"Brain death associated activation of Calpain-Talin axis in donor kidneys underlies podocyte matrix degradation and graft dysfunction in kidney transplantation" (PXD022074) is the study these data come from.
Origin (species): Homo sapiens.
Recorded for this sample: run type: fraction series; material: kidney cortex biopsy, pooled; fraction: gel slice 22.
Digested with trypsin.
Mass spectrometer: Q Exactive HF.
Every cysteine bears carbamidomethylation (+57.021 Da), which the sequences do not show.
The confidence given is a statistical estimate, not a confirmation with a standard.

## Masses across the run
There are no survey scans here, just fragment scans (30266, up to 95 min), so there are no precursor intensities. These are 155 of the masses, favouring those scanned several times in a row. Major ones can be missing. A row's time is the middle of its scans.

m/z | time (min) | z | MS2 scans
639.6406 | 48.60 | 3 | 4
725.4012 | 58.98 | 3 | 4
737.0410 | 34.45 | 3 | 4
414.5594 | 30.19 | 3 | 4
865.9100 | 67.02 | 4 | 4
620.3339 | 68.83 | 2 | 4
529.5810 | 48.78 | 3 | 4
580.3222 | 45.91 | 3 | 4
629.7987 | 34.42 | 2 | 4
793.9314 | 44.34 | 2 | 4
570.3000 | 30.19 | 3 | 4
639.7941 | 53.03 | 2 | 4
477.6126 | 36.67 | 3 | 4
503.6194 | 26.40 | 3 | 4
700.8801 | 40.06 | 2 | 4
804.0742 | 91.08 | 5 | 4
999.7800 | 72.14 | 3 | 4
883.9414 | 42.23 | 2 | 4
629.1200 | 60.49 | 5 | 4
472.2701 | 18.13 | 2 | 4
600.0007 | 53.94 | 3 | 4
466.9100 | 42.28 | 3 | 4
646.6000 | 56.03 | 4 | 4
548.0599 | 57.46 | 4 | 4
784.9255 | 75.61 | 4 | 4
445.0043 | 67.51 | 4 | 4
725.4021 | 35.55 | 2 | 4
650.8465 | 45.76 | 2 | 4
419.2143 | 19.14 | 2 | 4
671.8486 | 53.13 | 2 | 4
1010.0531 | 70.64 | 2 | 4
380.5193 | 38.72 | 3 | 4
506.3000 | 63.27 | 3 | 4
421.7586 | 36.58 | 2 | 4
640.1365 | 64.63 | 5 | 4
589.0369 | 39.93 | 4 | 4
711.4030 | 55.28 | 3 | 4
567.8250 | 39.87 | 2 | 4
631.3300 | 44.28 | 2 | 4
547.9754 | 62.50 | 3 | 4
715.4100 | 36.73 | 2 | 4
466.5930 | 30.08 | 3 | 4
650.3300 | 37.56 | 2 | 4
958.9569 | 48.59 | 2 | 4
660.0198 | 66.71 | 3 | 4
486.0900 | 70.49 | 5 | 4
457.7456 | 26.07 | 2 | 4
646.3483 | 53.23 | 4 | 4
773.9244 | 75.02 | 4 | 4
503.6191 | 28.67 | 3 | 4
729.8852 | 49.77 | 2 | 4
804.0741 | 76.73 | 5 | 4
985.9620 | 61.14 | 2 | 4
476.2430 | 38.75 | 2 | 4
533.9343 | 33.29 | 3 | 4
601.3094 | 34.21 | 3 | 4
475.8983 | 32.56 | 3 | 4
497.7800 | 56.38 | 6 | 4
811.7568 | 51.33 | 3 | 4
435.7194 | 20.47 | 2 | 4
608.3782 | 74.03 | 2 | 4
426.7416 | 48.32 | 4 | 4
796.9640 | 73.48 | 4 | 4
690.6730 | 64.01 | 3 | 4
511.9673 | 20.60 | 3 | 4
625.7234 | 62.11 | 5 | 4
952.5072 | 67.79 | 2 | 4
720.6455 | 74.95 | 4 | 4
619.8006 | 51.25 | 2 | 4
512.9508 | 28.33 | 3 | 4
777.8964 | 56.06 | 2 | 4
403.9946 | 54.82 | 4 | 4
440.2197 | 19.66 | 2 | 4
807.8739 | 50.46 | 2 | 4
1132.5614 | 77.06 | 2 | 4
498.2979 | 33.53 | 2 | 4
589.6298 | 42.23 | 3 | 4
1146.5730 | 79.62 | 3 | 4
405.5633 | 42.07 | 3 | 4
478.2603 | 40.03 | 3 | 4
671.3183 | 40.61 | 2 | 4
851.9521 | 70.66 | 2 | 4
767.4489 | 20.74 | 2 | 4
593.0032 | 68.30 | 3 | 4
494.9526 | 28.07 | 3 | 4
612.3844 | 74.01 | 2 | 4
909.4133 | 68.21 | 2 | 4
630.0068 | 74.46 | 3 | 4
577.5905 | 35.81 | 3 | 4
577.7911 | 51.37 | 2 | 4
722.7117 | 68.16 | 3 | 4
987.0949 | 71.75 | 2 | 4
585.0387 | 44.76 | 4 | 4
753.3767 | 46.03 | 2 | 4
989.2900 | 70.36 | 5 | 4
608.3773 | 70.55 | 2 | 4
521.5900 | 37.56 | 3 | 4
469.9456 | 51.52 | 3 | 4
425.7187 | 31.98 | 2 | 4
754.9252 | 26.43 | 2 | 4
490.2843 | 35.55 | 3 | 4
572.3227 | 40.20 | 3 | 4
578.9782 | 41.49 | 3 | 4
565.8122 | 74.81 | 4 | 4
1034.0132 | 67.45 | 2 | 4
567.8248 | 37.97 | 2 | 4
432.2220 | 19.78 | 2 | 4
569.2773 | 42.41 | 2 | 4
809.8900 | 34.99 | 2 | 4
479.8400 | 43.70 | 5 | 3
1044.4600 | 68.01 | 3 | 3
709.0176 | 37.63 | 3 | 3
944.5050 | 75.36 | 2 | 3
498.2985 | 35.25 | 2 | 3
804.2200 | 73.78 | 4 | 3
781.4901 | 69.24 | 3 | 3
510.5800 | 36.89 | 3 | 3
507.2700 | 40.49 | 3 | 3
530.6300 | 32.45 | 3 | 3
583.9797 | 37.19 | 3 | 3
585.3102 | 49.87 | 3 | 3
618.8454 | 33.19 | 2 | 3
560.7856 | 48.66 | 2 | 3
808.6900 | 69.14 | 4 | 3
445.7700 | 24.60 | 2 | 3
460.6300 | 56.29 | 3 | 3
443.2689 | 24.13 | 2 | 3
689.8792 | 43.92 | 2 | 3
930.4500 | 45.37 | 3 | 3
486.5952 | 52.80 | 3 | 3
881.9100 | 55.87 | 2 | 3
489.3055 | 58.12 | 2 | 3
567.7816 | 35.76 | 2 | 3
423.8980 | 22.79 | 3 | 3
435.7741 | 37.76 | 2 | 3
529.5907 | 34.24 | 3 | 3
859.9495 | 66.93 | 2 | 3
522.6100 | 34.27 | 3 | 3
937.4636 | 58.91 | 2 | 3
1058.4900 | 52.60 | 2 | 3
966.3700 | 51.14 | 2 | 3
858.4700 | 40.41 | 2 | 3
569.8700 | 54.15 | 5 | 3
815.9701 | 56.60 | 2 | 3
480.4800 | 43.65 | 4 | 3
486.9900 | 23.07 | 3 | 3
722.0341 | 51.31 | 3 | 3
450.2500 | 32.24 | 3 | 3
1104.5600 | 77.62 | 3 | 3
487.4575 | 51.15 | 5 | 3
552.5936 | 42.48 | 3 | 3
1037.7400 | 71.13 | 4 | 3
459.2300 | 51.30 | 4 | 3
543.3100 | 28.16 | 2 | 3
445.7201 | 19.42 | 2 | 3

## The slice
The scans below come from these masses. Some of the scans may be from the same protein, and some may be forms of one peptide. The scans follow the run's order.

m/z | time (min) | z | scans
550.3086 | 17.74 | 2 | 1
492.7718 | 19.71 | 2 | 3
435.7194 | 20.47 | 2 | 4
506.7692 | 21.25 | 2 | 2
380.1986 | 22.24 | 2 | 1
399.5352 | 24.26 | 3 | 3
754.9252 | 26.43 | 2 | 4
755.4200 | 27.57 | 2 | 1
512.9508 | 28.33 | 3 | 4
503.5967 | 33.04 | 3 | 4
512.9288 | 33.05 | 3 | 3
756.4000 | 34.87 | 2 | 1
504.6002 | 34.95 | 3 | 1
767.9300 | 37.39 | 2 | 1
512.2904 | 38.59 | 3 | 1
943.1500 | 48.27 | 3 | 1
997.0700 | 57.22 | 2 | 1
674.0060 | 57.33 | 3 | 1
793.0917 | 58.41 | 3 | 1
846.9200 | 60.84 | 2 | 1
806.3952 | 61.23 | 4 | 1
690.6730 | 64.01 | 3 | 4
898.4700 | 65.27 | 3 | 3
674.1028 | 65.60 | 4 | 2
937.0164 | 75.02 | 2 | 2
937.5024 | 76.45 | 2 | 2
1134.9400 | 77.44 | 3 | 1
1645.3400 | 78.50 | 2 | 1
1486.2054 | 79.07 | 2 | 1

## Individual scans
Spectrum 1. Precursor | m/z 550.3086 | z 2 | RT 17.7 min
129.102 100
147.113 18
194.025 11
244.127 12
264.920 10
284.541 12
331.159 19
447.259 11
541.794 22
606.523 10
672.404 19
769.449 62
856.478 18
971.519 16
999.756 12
Best match: KDSPPKNSVK (0.99)
Fragment matches: 129.102 = y1-H2O, 147.113 = y1, 244.127 = b2, 331.159 = b3, 447.259 = y4, 541.794 = precursor-NH3²⁺, 672.404 = y6, 769.449 = y7, 856.478 = y8, 971.519 = y9

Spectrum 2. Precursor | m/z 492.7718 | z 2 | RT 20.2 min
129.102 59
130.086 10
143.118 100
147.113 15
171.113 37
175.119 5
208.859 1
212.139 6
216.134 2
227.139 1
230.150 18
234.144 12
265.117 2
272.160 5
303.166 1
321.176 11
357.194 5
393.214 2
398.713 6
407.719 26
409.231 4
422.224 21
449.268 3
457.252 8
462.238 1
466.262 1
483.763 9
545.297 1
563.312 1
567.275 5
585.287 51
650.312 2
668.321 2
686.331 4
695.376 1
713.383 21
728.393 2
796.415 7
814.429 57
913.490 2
Best match: AVTKYTSSK (0.99)
Fragment matches: 129.102 = y1-H2O, 130.086 = y1-NH3, 143.118 = a2, 147.113 = y1, 171.113 = b2, 212.139 = TK-H2O internal, 216.134 = y2-H2O, 230.150 = TK internal, 234.144 = y2, 265.117 = YT internal, 272.160 = b3, 303.166 = y3-H2O, 321.176 = y3, 357.194 = y6²⁺, 393.214 = TKY internal, 398.713 = y7-H2O²⁺, 407.719 = y7²⁺, 422.224 = y4, 457.252 = y8²⁺, 483.763 = precursor-H2O²⁺, 567.275 = y5-H2O, 585.287 = y5, 695.376 = y6-H2O, 713.383 = y6, 796.415 = y7-H2O, 814.429 = y7, 913.490 = y8

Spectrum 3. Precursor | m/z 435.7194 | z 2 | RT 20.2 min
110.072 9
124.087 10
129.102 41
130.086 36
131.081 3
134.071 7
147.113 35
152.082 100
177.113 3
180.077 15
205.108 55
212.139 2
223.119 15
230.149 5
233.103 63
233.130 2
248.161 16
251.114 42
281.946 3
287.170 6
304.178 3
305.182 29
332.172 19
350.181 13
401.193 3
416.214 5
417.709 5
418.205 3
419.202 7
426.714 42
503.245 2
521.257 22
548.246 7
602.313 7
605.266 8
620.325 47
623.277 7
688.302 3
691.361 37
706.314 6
Best match: [Acetyl]-HAVSEGTK (0.90)
Fragment matches: 110.072 = immonium H, 129.102 = y1-H2O, 130.086 = y1-NH3, 147.113 = y1, 152.082 = a1, 180.077 = b1, 223.119 = a2, 230.149 = y2-H2O, 233.103 = b2-H2O, 248.161 = y2, 251.114 = b2, 287.170 = y3-H2O, 305.182 = y3, 332.172 = b3-H2O, 350.181 = b3, 416.214 = y4-H2O, 419.202 = b4-H2O, 426.714 = precursor-H2O²⁺, 503.245 = y5-H2O, 521.257 = y5, 548.246 = b5-H2O, 602.313 = y6-H2O, 605.266 = b6-H2O, 620.325 = y6, 623.277 = b6, 691.361 = y7, 706.314 = b7-H2O

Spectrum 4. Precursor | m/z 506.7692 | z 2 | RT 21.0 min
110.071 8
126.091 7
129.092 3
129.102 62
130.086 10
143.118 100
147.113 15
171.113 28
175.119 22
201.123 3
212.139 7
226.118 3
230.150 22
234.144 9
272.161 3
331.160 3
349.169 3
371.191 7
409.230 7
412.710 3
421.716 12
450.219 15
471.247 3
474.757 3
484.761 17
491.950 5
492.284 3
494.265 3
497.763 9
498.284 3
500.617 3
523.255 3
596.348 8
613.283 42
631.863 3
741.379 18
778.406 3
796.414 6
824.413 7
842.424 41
Against scan 2, this peptide measures about 27.99 Da heavier. Recurring here: scan 2's b2, b3, y1 and y2. Shifted by that mass, divided by the ion's charge: that scan's y3 to 349.169, y4 to 450.219, y5 to 613.283, y6 to 741.379, y6²⁺ to 371.191.
Best match: AVTKYTS[Formyl]SK (0.85)
Fragment matches: 129.102 = y1-H2O, 130.086 = y1-NH3, 143.118 = a2, 147.113 = y1, 171.113 = b2, 201.123 = VT internal, 212.139 = TK-H2O internal, 230.150 = TK internal, 234.144 = y2, 272.161 = b3, 331.160 = y3-H2O, 349.169 = y3, 371.191 = y6²⁺, 412.710 = y7-H2O²⁺, 421.716 = y7²⁺, 450.219 = y4, 471.247 = y8²⁺, 492.284 = VTKY internal, 497.763 = precursor-H2O²⁺, 613.283 = y5, 741.379 = y6, 824.413 = y7-H2O, 842.424 = y7

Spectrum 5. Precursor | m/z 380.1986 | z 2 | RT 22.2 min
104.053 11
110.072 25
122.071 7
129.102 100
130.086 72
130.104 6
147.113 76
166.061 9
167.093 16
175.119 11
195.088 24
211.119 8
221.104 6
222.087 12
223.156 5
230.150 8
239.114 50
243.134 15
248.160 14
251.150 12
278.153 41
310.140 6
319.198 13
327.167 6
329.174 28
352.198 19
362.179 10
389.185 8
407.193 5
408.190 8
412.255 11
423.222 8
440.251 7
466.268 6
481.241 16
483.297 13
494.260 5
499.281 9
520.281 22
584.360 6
Best match: unassigned

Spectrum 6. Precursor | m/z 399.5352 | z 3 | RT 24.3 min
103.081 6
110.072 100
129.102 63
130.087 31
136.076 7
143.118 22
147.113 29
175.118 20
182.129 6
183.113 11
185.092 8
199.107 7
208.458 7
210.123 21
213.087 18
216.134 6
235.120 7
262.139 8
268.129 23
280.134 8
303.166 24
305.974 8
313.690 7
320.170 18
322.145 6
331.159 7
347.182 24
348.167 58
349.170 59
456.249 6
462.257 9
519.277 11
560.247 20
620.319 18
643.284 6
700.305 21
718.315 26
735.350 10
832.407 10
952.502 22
Best match: QVHPDTGISS[Formyl]K (0.65); alternatively QVHPDTGIS[Formyl]SK (0.20)
The doubt is over which residue is modified.
Fragment matches (best match): 110.072 = immonium H, 129.102 = y1-H2O, 130.087 = y1-NH3, 147.113 = y1, 185.092 = PD-CO internal, 210.123 = b2-H2O, 213.087 = PD internal, 235.120 = HP internal, 262.139 = y2, 280.134 = b5-H2O²⁺, 331.159 = y3-H2O, 347.182 = b3-H2O, 348.167 = b3-NH3, 349.170 = y3, 462.257 = y4, 519.277 = y5, 560.247 = b5-NH3, 620.319 = y6, 718.315 = b7-NH3, 735.350 = b7, 832.407 = y8

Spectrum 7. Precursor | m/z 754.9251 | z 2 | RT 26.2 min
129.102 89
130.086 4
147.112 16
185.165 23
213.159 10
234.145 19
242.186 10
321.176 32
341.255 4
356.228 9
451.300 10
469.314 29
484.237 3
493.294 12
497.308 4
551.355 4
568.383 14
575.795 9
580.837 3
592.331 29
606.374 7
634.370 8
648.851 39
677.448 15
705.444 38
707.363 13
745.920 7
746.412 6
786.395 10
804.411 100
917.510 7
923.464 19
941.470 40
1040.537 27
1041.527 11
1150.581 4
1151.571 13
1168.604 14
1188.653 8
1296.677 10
Best match: VLKQVHPDTGISSK (0.99)
Fragment matches: 129.102 = y1-H2O, 130.086 = y1-NH3, 147.112 = y1, 185.165 = a2, 213.159 = b2, 234.145 = y2, 242.186 = LK internal, 321.176 = y3, 341.255 = b3, 356.228 = KQV internal, 451.300 = b4-H2O, 469.314 = b4, 484.237 = PDTGI internal, 551.355 = b5-NH3, 568.383 = b5, 575.795 = y11-H2O²⁺, 592.331 = y6, 648.851 = y12²⁺, 677.448 = a6, 705.444 = b6, 707.363 = y7, 745.920 = precursor-H2O²⁺, 746.412 = precursor-NH3²⁺, 786.395 = y8-H2O, 804.411 = y8, 917.510 = b8, 923.464 = y9-H2O, 941.470 = y9, 1040.537 = y10, 1150.581 = y11-H2O, 1151.571 = y11-NH3, 1168.604 = y11, 1296.677 = y12

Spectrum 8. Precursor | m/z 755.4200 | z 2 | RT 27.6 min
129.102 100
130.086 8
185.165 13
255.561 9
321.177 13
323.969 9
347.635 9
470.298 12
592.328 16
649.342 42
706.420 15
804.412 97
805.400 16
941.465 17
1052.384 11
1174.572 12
Relative to scan 7, this peptide measures about 0.99 Da heavier. The peaks in common include scan 7's y3, y6, y8 and y9. Moved by the same mass, divided by the ion's charge: scan 7's b4 to 470.298, b6 to 706.420, y12²⁺ to 649.342.
Best match: VLKQ[Deamidated]VHPDTGISSK (0.85)
Fragment matches: 129.102 = y1-H2O, 130.086 = y1-NH3, 185.165 = a2, 321.177 = y3, 470.298 = b4, 592.328 = y6, 649.342 = y12²⁺, 706.420 = b6, 804.412 = y8, 941.465 = y9

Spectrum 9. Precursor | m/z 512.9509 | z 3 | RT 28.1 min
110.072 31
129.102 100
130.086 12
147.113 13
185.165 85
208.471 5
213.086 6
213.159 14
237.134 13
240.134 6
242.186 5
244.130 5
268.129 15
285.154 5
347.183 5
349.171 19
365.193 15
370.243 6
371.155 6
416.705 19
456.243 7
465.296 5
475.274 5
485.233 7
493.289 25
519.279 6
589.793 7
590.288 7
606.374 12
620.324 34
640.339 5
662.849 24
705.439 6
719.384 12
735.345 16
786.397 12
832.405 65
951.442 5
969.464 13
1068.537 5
Compared with scan 7, the neutral mass is about 28.00 Da heavier. Shared peaks include scan 7's b2, b6 and y1. Moved by the same mass: that scan's y3 to 349.171, y6 to 620.324, y7 to 735.345, y8 to 832.405, y9 to 969.464.
Best match: VLKQVHPDTGISS[Formyl]K (0.70); alternatively VLKQVHPDTGIS[Formyl]SK (0.20)
The doubt is over which residue is modified.
Fragment matches (best match): 110.072 = immonium H, 129.102 = y1-H2O, 130.086 = y1-NH3, 147.113 = y1, 185.165 = a2, 213.086 = PD internal, 213.159 = b2, 237.134 = VH internal, 242.186 = LK internal, 244.130 = y2-H2O, 349.171 = y3, 365.193 = QVH internal, 370.243 = LKQ internal, 371.155 = PDTG internal, 416.705 = y8²⁺, 485.233 = y9²⁺, 493.289 = KQVH internal, 519.279 = y5, 589.793 = y11-H2O²⁺, 590.288 = y11-NH3²⁺, 620.324 = y6, 662.849 = y12²⁺, 705.439 = b6, 719.384 = y13²⁺, 735.345 = y7, 832.405 = y8, 951.442 = y9-H2O, 969.464 = y9, 1068.537 = y10

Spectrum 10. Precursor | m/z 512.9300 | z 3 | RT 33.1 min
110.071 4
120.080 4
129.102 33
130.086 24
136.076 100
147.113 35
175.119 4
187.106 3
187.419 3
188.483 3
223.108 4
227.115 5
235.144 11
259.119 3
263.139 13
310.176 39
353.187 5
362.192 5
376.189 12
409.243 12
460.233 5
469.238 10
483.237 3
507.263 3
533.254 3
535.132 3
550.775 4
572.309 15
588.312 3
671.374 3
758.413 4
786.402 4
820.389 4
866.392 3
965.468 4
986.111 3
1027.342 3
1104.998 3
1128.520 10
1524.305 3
Best match: SRKESYS[Formyl]VYVYK (0.90)
Fragment matches: 129.102 = y1-H2O, 130.086 = y1-NH3, 136.076 = immonium Y, 147.113 = y1, 227.115 = b2-NH3, 235.144 = VY-CO internal, 263.139 = VY internal, 310.176 = y2, 376.189 = b6²⁺, 409.243 = y3, 483.237 = b8²⁺, 572.309 = y4, 588.312 = b5, 671.374 = y5, 786.402 = y6, 866.392 = b7, 965.468 = b8, 1128.520 = b9

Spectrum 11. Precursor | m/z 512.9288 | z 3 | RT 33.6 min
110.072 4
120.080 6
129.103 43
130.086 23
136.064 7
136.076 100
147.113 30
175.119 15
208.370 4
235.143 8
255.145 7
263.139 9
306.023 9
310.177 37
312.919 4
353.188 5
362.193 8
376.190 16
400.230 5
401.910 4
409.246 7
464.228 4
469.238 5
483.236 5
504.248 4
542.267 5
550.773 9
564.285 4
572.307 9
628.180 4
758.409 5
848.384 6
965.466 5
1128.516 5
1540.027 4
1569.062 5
Best match: S[Formyl]RKESYSVYVYK (0.45); alternatively [Formyl]-SRKESYSVYVYK (0.20); alternatively SRKESYS[Formyl]VYVYK (0.10); alternatively SRKES[Formyl]YSVYVYK (0.05)
The doubt is over which residue is modified.
Fragment matches (best match): 129.103 = y1-H2O, 130.086 = y1-NH3, 136.076 = immonium Y, 147.113 = y1, 235.143 = VY-CO internal, 263.139 = VY internal, 310.177 = y2, 400.230 = b3, 409.246 = y3, 483.236 = b8²⁺, 572.307 = y4, 758.409 = y6, 848.384 = b7-H2O, 965.466 = b8, 1128.516 = b9

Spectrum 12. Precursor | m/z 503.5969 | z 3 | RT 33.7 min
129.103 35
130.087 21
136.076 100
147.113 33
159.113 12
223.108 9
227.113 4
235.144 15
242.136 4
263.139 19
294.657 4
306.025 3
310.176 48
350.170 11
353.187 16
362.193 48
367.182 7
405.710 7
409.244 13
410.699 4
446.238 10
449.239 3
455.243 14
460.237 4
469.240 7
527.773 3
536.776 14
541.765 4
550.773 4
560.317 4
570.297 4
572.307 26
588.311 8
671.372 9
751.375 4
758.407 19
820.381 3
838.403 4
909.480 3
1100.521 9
Relative to scan 10, this peptide measures about 28.00 Da lighter. Shared peaks include that scan's b5, y1, y2, y3, y4 and y5. Shifted by that mass, divided by the ion's charge: that scan's b7 to 838.403, b8²⁺ to 469.240, b9 to 1100.521, y6 to 758.407.
Best match: SRKESYSVYVYK (0.99)
Fragment matches: 129.103 = y1-H2O, 130.087 = y1-NH3, 136.076 = immonium Y, 147.113 = y1, 227.113 = b2-NH3, 235.144 = VY-CO internal, 242.136 = b4-H2O²⁺, 263.139 = VY internal, 294.657 = b5²⁺, 310.176 = y2, 350.170 = YSV internal, 367.182 = b6-H2O²⁺, 409.244 = y3, 410.699 = b7-H2O²⁺, 449.239 = SVYV internal, 460.237 = b8-H2O²⁺, 469.240 = b8²⁺, 541.765 = b9-H2O²⁺, 550.773 = b9²⁺, 560.317 = a5, 570.297 = b5-H2O, 572.307 = y4, 588.311 = b5, 671.372 = y5, 751.375 = b6, 758.407 = y6, 820.381 = b7-H2O, 838.403 = b7, 1100.521 = b9

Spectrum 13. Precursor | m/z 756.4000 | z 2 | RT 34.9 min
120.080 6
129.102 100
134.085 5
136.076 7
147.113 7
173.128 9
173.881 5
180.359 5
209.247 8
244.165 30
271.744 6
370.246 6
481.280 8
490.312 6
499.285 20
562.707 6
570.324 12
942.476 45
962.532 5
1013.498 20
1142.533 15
Best match: AGLKEAPEGWQTPK (0.90)
Fragment matches: 129.102 = y1-H2O, 147.113 = y1, 244.165 = y2, 370.246 = b4, 481.280 = b5-H2O, 499.285 = b5, 570.324 = b6, 942.476 = y8, 1013.498 = y9, 1142.533 = y10

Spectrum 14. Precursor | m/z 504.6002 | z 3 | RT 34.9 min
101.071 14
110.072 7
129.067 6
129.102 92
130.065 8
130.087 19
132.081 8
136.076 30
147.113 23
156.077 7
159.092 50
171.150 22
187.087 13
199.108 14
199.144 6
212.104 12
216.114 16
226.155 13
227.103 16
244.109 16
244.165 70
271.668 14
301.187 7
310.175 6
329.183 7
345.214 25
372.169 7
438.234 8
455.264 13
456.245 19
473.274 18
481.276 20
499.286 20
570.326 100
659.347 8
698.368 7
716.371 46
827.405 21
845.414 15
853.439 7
The same neutral mass as scan 13, at another charge and at about the same time. Recurring here: that scan's b5, b6, y1 and y2.
Best match: AGLKEAPEGWQTPK (0.99)
Fragment matches: 101.071 = a2, 129.067 = b2, 129.102 = y1-H2O, 130.087 = y1-NH3, 147.113 = y1, 159.092 = immonium W, 199.108 = TP internal, 216.114 = GW-CO internal, 226.155 = y2-H2O, 227.103 = PE internal, 244.109 = GW internal, 244.165 = y2, 329.183 = KEA internal, 345.214 = y3, 455.264 = y4-H2O, 456.245 = y4-NH3, 473.274 = y4, 481.276 = b5-H2O, 499.286 = b5, 570.326 = b6, 659.347 = y5, 698.368 = y6-H2O, 716.371 = y6, 827.405 = y7-H2O, 845.414 = y7, 853.439 = b9

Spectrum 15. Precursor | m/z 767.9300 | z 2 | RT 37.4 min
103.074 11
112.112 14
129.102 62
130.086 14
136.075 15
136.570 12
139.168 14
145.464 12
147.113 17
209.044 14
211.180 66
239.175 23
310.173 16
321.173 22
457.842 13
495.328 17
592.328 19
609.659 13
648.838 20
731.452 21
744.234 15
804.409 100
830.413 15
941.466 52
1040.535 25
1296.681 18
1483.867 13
Relative to scan 7, this peptide measures about 26.01 Da heavier. Recurring here: that scan's y1, y3, y6, y8, y9, y10, y12 and y12²⁺. Shifted by that mass: that scan's b2 to 239.175, b4 to 495.328, b6 to 731.452.
Best match: [Delta:H(2)C(2)]-VLKQVHPDTGISSK (0.80)
Fragment matches: 129.102 = y1-H2O, 130.086 = y1-NH3, 147.113 = y1, 211.180 = a2, 239.175 = b2, 321.173 = y3, 495.328 = b4, 592.328 = y6, 648.838 = y12²⁺, 731.452 = b6, 804.409 = y8, 941.466 = y9, 1040.535 = y10, 1296.681 = y12

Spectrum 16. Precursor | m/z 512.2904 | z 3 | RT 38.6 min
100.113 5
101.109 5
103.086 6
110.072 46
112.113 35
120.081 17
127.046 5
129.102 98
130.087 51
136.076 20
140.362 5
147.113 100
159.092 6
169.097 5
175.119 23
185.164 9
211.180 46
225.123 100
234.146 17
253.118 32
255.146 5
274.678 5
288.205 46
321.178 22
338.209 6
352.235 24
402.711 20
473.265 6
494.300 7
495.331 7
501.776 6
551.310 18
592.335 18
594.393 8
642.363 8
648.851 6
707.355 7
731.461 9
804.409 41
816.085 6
Relative to scan 7, this peptide measures about 26.01 Da heavier. Shared peaks include that scan's y1, y2, y3, y6, y7, y8 and y12²⁺. Moved by the same mass: scan 7's b4 to 495.331, b5 to 594.393, b6 to 731.461.
Best match: [Delta:H(2)C(2)]-VLKQVHPDTGISSK (0.85)
Fragment matches: 101.109 = immonium K, 110.072 = immonium H, 129.102 = y1-H2O, 130.087 = y1-NH3, 147.113 = y1, 211.180 = a2, 234.146 = y2, 321.178 = y3, 402.711 = y8²⁺, 473.265 = y5-H2O, 495.331 = b4, 551.310 = b10²⁺, 592.335 = y6, 594.393 = b5, 642.363 = b12-H2O²⁺, 648.851 = y12²⁺, 707.355 = y7, 731.461 = b6, 804.409 = y8

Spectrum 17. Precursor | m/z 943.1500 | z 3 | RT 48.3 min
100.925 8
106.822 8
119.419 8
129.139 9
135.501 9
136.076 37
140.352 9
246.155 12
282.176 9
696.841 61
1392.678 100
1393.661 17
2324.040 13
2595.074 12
Best match: NSVKVDELSLYSVPEGQSKYVEEAR with an M+1 precursor (0.55)
Fragment matches: 136.076 = immonium Y, 246.155 = y2, 696.841 = y12²⁺, 1392.678 = y12

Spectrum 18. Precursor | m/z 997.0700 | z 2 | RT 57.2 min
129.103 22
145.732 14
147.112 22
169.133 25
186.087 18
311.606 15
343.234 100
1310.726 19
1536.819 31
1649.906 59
Best match: unassigned

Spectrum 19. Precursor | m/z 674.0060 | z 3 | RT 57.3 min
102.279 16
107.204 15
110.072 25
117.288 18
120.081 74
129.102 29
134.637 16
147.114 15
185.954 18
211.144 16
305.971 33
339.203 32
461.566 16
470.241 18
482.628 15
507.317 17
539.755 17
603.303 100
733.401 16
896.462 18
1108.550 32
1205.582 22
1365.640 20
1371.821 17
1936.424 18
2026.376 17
Best match: PLQMPTFPPDYGFPERK (0.99)
Fragment matches: 120.081 = immonium F, 129.102 = y1-H2O, 147.114 = y1, 211.144 = b2, 339.203 = b3, 470.241 = b4, 603.303 = y10²⁺, 733.401 = y6, 896.462 = y7, 1108.550 = y9, 1205.582 = y10

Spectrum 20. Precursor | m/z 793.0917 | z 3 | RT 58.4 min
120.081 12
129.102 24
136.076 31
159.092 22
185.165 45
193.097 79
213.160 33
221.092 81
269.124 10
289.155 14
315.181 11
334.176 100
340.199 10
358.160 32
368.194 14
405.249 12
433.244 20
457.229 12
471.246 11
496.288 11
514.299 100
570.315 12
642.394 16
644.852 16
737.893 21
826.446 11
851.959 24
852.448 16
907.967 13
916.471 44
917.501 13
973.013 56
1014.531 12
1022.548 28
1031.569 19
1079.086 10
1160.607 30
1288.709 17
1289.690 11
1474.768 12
Best match: GYIVIEDLWKENFQKPGNVK (0.99)
Fragment matches: 120.081 = immonium F, 129.102 = y1-H2O, 136.076 = immonium Y, 159.092 = immonium W, 185.165 = IV-CO internal, 193.097 = a2, 213.160 = IV internal, 221.092 = b2, 269.124 = PGN internal, 315.181 = WK internal, 334.176 = b3, 358.160 = IED internal, 368.194 = PGNV internal, 405.249 = a4, 433.244 = b4, 457.229 = VIED internal, 471.246 = IEDL internal, 514.299 = y5, 642.394 = y6, 644.852 = y11²⁺, 737.893 = y12²⁺, 916.471 = y15²⁺, 973.013 = y16²⁺, 1014.531 = y9-NH3, 1022.548 = y17²⁺, 1031.569 = y9, 1079.086 = y18²⁺, 1160.607 = y10, 1288.709 = y11, 1474.768 = y12

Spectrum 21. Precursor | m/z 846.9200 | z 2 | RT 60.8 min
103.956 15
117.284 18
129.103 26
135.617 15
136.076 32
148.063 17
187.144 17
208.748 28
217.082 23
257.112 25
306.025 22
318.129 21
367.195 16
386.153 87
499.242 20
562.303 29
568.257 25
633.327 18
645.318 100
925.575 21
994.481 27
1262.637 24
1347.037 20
Best match: [Acetyl]-VDELSLYSVPEGQSK (0.40)
Fragment matches: 129.103 = y1-H2O, 136.076 = immonium Y, 257.112 = b2, 386.153 = b3, 499.242 = b4, 568.257 = b5-H2O, 645.318 = y6, 994.481 = y9

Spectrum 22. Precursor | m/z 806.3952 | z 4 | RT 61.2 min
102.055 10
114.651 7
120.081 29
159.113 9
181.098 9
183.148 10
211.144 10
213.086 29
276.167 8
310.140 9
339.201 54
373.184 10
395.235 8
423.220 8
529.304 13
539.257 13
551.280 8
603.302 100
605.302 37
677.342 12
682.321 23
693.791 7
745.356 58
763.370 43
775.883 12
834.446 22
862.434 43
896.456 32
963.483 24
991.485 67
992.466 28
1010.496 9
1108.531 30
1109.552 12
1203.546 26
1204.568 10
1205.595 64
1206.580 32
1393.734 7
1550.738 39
Against scan 19, the neutral mass is about 1202.56 Da heavier. The peaks in common include scan 19's y7, y9, y10 and y10²⁺.
Best match: RYLGDASVEPDPLQMPTFPPDYGFPERK (0.90)
Fragment matches: 102.055 = immonium E, 120.081 = immonium F, 183.148 = PL-CO internal, 211.144 = PL internal, 213.086 = PD internal, 310.140 = PDP internal, 339.201 = PLQ internal, 373.184 = b7-H2O²⁺, 423.220 = PDPL internal, 529.304 = y4, 551.280 = PDPLQ internal, 603.302 = y10²⁺, 605.302 = b5, 682.321 = PDPLQM internal, 745.356 = b7-H2O, 763.370 = b7, 775.883 = y13²⁺, 834.446 = a8, 862.434 = b8, 896.456 = y7, 963.483 = a9, 991.485 = b9, 1010.496 = y17²⁺, 1108.531 = y9, 1203.546 = b11, 1205.595 = y10, 1550.738 = y13

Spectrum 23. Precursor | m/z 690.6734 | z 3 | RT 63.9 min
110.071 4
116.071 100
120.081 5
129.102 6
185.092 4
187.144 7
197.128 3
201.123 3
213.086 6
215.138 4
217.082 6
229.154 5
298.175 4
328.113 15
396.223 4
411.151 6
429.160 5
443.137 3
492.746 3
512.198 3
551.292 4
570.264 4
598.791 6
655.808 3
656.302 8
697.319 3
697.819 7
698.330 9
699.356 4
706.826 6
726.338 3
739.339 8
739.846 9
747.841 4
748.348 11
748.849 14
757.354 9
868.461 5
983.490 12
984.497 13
Best match: DGKLHFGIDPDDTTITDLP (0.90)
Fragment matches: 110.071 = immonium H, 116.071 = y1, 120.081 = immonium F, 185.092 = DP-CO internal, 187.144 = TI-CO internal, 197.128 = TI-H2O internal, 213.086 = DP internal, 215.138 = TI internal, 217.082 = DT internal, 229.154 = y2, 328.113 = DPD internal, 396.223 = b4-H2O, 429.160 = PDDT internal, 443.137 = DPDD internal, 551.292 = b5, 655.808 = b12²⁺, 697.319 = b13-H2O²⁺, 697.819 = b13-NH3²⁺, 747.841 = b14-H2O²⁺, 748.348 = b14-NH3²⁺, 748.849 = b14-NH3²⁺ isotope, 868.461 = b8, 983.490 = b9, 984.497 = b9 isotope

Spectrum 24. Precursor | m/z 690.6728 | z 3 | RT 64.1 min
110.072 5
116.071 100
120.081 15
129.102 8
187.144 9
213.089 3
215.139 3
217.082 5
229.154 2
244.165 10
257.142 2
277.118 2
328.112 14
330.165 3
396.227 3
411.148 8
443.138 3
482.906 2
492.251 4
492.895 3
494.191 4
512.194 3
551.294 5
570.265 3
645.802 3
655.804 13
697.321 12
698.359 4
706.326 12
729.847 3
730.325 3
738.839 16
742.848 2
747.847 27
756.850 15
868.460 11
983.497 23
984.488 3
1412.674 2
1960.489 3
The same precursor as scan 23 and at about the same time. Shared peaks include that scan's b5, b8, b9, b12²⁺, y1 and y2.
Best match: DGKLHFGIDPDDTTITDLP (0.99)
Fragment matches: 110.072 = immonium H, 116.071 = y1, 120.081 = immonium F, 187.144 = TI-CO internal, 213.089 = DP internal, 215.139 = TI internal, 217.082 = DT internal, 229.154 = y2, 328.112 = DPD internal, 330.165 = ITD internal, 396.227 = b4-H2O, 443.138 = DPDD internal, 492.251 = b9²⁺, 551.294 = b5, 655.804 = b12²⁺, 697.321 = b13-H2O²⁺, 698.359 = b6, 706.326 = b13²⁺, 747.847 = b14-H2O²⁺, 756.850 = b14²⁺, 868.460 = b8, 983.497 = b9

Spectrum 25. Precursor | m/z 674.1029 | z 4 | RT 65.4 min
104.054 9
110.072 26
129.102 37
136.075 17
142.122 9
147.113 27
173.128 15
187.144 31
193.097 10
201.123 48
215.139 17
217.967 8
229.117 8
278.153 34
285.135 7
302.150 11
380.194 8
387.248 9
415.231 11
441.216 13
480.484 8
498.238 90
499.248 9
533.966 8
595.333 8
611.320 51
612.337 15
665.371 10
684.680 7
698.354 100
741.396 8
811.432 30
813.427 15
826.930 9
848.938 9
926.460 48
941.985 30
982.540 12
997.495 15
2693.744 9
Best match: LTLFHIEQGKTVEEAADLSLGYMK (0.99)
Fragment matches: 104.054 = immonium M, 110.072 = immonium H, 129.102 = y1-H2O, 136.075 = immonium Y, 147.113 = y1, 173.128 = TV-CO internal, 187.144 = a2, 201.123 = TV internal, 215.139 = b2, 229.117 = VE internal, 278.153 = y2, 285.135 = FH internal, 380.194 = HIE internal, 415.231 = QGKT internal, 441.216 = y3, 498.238 = y4, 499.248 = y9²⁺, 611.320 = y5, 698.354 = y6, 811.432 = y7, 813.427 = b14²⁺, 848.938 = b15²⁺, 926.460 = y8, 941.985 = b17²⁺, 982.540 = b8, 997.495 = y9

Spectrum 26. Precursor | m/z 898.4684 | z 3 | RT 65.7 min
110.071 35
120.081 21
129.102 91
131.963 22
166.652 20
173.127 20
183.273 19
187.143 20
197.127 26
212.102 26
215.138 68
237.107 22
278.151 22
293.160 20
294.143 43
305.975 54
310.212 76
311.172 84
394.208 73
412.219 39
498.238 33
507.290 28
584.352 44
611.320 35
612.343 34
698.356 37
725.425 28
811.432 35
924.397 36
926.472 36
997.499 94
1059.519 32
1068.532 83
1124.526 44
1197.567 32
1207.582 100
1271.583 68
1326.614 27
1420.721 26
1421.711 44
Same neutral mass as scan 25, in a different charge state and at about the same time. The peaks in common include scan 25's b2, y2, y4, y5, y6, y7, y8 and y9.
Best match: LTLFHIEQGKTVEEAADLSLGYMK (0.99)
Fragment matches: 110.071 = immonium H, 120.081 = immonium F, 129.102 = y1-H2O, 187.143 = a2, 197.127 = b2-H2O, 215.138 = b2, 278.151 = y2, 310.212 = b3-H2O, 498.238 = y4, 584.352 = a5, 611.320 = y5, 612.343 = b5, 698.356 = y6, 725.425 = b6, 811.432 = y7, 926.472 = y8, 997.499 = y9, 1068.532 = y10, 1197.567 = y11, 1326.614 = y12

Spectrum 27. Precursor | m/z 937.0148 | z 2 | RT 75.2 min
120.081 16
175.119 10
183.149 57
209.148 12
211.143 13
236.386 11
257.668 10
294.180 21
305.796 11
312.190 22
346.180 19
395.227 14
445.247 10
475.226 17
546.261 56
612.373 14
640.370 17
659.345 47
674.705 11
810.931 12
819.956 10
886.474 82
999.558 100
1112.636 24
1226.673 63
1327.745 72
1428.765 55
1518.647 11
Best match: FSPLTTNLINLLAENGR (0.99)
Fragment matches: 120.081 = immonium F, 175.119 = y1, 183.149 = PL-CO internal, 211.143 = PL internal, 294.180 = PLT-H2O internal, 312.190 = PLT internal, 346.180 = y3, 445.247 = b4, 475.226 = y4, 546.261 = y5, 659.345 = y6, 819.956 = y15²⁺, 886.474 = y8, 999.558 = y9, 1112.636 = y10, 1226.673 = y11, 1327.745 = b12, 1428.765 = y13

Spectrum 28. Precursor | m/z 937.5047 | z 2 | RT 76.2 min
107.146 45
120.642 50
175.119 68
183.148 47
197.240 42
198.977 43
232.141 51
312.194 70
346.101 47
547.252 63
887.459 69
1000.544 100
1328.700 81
Against scan 27, this peptide measures about 0.98 Da heavier. Shared peaks include scan 27's y1. Shifted by that mass: scan 27's y5 to 547.252, y8 to 887.459, y9 to 1000.544.
Best match: FSPLTTNLINLLAEN[Deamidated]GR (0.90)
Fragment matches: 175.119 = y1, 232.141 = y2, 312.194 = PLT internal, 547.252 = y5, 887.459 = y8, 1000.544 = y9

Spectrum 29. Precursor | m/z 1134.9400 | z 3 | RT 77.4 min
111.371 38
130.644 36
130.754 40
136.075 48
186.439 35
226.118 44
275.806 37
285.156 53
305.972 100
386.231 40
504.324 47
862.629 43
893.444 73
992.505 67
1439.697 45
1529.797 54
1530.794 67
Best match: KLVYPPGFMGLAASLYYPQQAIVFAQVSGER with an M+2 precursor (0.55)
Fragment matches: 136.075 = immonium Y, 226.118 = PQ internal, 504.324 = b4, 893.444 = y8, 992.505 = y9, 1529.797 = y14, 1530.794 = y28²⁺

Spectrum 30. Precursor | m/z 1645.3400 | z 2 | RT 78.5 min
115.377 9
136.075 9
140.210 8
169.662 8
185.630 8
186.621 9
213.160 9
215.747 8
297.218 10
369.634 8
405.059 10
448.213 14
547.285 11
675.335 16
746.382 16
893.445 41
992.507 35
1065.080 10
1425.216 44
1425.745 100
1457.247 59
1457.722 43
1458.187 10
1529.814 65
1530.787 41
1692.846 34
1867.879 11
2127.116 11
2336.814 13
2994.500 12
Best match: LVYPPGFM[Oxidation]GLAASLYYPQQAIVFAQVSGER with an M+1 precursor (0.60); alternatively LVYPP[Oxidation]GFMGLAASLYYPQQAIVFAQVSGER with an M+1 precursor (0.20)
The doubt is over which residue is modified.
Fragment matches (best match): 136.075 = immonium Y, 213.160 = b2, 448.213 = y4, 547.285 = y5, 675.335 = y6, 746.382 = y7, 893.445 = y8, 992.507 = y9, 1457.247 = y27²⁺, 1529.814 = y14, 1692.846 = y15, 2127.116 = y19

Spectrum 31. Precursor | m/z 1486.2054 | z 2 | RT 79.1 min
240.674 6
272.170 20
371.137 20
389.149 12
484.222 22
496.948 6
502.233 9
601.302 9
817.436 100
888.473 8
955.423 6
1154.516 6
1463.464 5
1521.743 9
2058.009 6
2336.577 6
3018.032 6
Best match: [Acetyl]-MQSLVQWGLDSYDYLQNAPPGFFPR (0.40)
Fragment matches: 272.170 = y2, 371.137 = b3-H2O, 389.149 = b3, 484.222 = b4-H2O, 502.233 = b4, 601.302 = b5, 817.436 = y7, 888.473 = y8, 1521.743 = y13

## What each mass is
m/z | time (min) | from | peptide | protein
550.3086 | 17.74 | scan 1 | KDSPPKNSVK | APOO
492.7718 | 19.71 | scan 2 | AVTKYTSSK | H2BC5 (or a close relative)
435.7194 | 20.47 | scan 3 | [Acetyl]-HAVSEGTK | H2BC5 (or a close relative)
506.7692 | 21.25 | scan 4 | AVTKYTS[Formyl]SK | H2BC5 (or a close relative)
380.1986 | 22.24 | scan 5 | unknown | -
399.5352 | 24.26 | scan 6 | QVHPDTGISS[Formyl]K (site uncertain) | H2BC5 (or a close relative)
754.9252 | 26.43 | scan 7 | VLKQVHPDTGISSK | H2BC5 (or a close relative)
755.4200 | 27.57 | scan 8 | VLKQ[Deamidated]VHPDTGISSK | H2BC5 (or a close relative)
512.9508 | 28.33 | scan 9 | VLKQVHPDTGISS[Formyl]K (site uncertain) | H2BC5 (or a close relative)
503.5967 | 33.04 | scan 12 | SRKESYSVYVYK | H2BC5 (or a close relative)
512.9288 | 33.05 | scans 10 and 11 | SRKESYS[Formyl]VYVYK | H2BC5 (or a close relative)
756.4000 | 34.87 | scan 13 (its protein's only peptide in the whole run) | AGLKEAPEGWQTPK | AURKAIP1 (rests on one peptide)
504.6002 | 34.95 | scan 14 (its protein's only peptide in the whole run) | AGLKEAPEGWQTPK | AURKAIP1 (rests on one peptide)
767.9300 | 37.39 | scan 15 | [Delta:H(2)C(2)]-VLKQVHPDTGISSK (uncertain) | H2BC5 (or a close relative), if the peptide is right
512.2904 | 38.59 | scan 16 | [Delta:H(2)C(2)]-VLKQVHPDTGISSK | H2BC5 (or a close relative)
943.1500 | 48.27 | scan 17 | NSVKVDELSLYSVPEGQSKYVEEAR with an M+1 precursor (uncertain) | APOO, if the peptide is right
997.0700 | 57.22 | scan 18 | unknown | -
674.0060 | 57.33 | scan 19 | PLQMPTFPPDYGFPERK | NDUFB7
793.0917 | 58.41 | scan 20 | GYIVIEDLWKENFQKPGNVK | APOO
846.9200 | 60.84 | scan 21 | [Acetyl]-VDELSLYSVPEGQSK (only a guess) | APOO, if the peptide is right
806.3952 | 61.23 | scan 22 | RYLGDASVEPDPLQMPTFPPDYGFPERK | NDUFB7
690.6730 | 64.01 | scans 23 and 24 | DGKLHFGIDPDDTTITDLP | ASRGL1
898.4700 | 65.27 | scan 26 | LTLFHIEQGKTVEEAADLSLGYMK | ASRGL1
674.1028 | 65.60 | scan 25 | LTLFHIEQGKTVEEAADLSLGYMK | ASRGL1
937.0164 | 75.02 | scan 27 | FSPLTTNLINLLAENGR | ATP5PO
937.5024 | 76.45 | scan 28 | FSPLTTNLINLLAEN[Deamidated]GR | ATP5PO
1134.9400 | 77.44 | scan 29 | KLVYPPGFMGLAASLYYPQQAIVFAQVSGER with an M+2 precursor (uncertain) | APOO, if the peptide is right
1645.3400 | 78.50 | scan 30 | LVYPPGFM[Oxidation]GLAASLYYPQQAIVFAQVSGER with an M+1 precursor (site uncertain) | APOO
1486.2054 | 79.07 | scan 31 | [Acetyl]-MQSLVQWGLDSYDYLQNAPPGFFPR (only a guess) | APOO, if the peptide is right

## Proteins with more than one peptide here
- Scans 1, 20 and 30: 3 peptides of MICOS complex subunit MIC26 (APOO, Q9BUR5). These scans cover residues 27-36, 136-165 and 173-192 of its 198 residues. Scans 17, 21, 29 and 31 may belong here too.
- Scans 2, 3, 4, 6, 7, 8, 9, 10, 11, 12 and 16: 5 peptides of Histone H2B type 1-D (H2BC5, P58876). These scans cover residues 33-58 and 110-126 of its 126 residues. Each could also come from a close relative. Scan 15 may belong here too.
- Scans 19 and 22: 2 peptides of NADH dehydrogenase [ubiquinone] 1 beta subcomplex subunit 7 (NDUFB7, P17568). These scans cover residues 8-35 of its 137 residues.
- Scans 23, 24, 25 and 26: 2 peptides of Isoaspartyl peptidase/L-asparaginase (ASRGL1, Q7L266). These scans cover residues 233-256 and 290-308 of its 308 residues.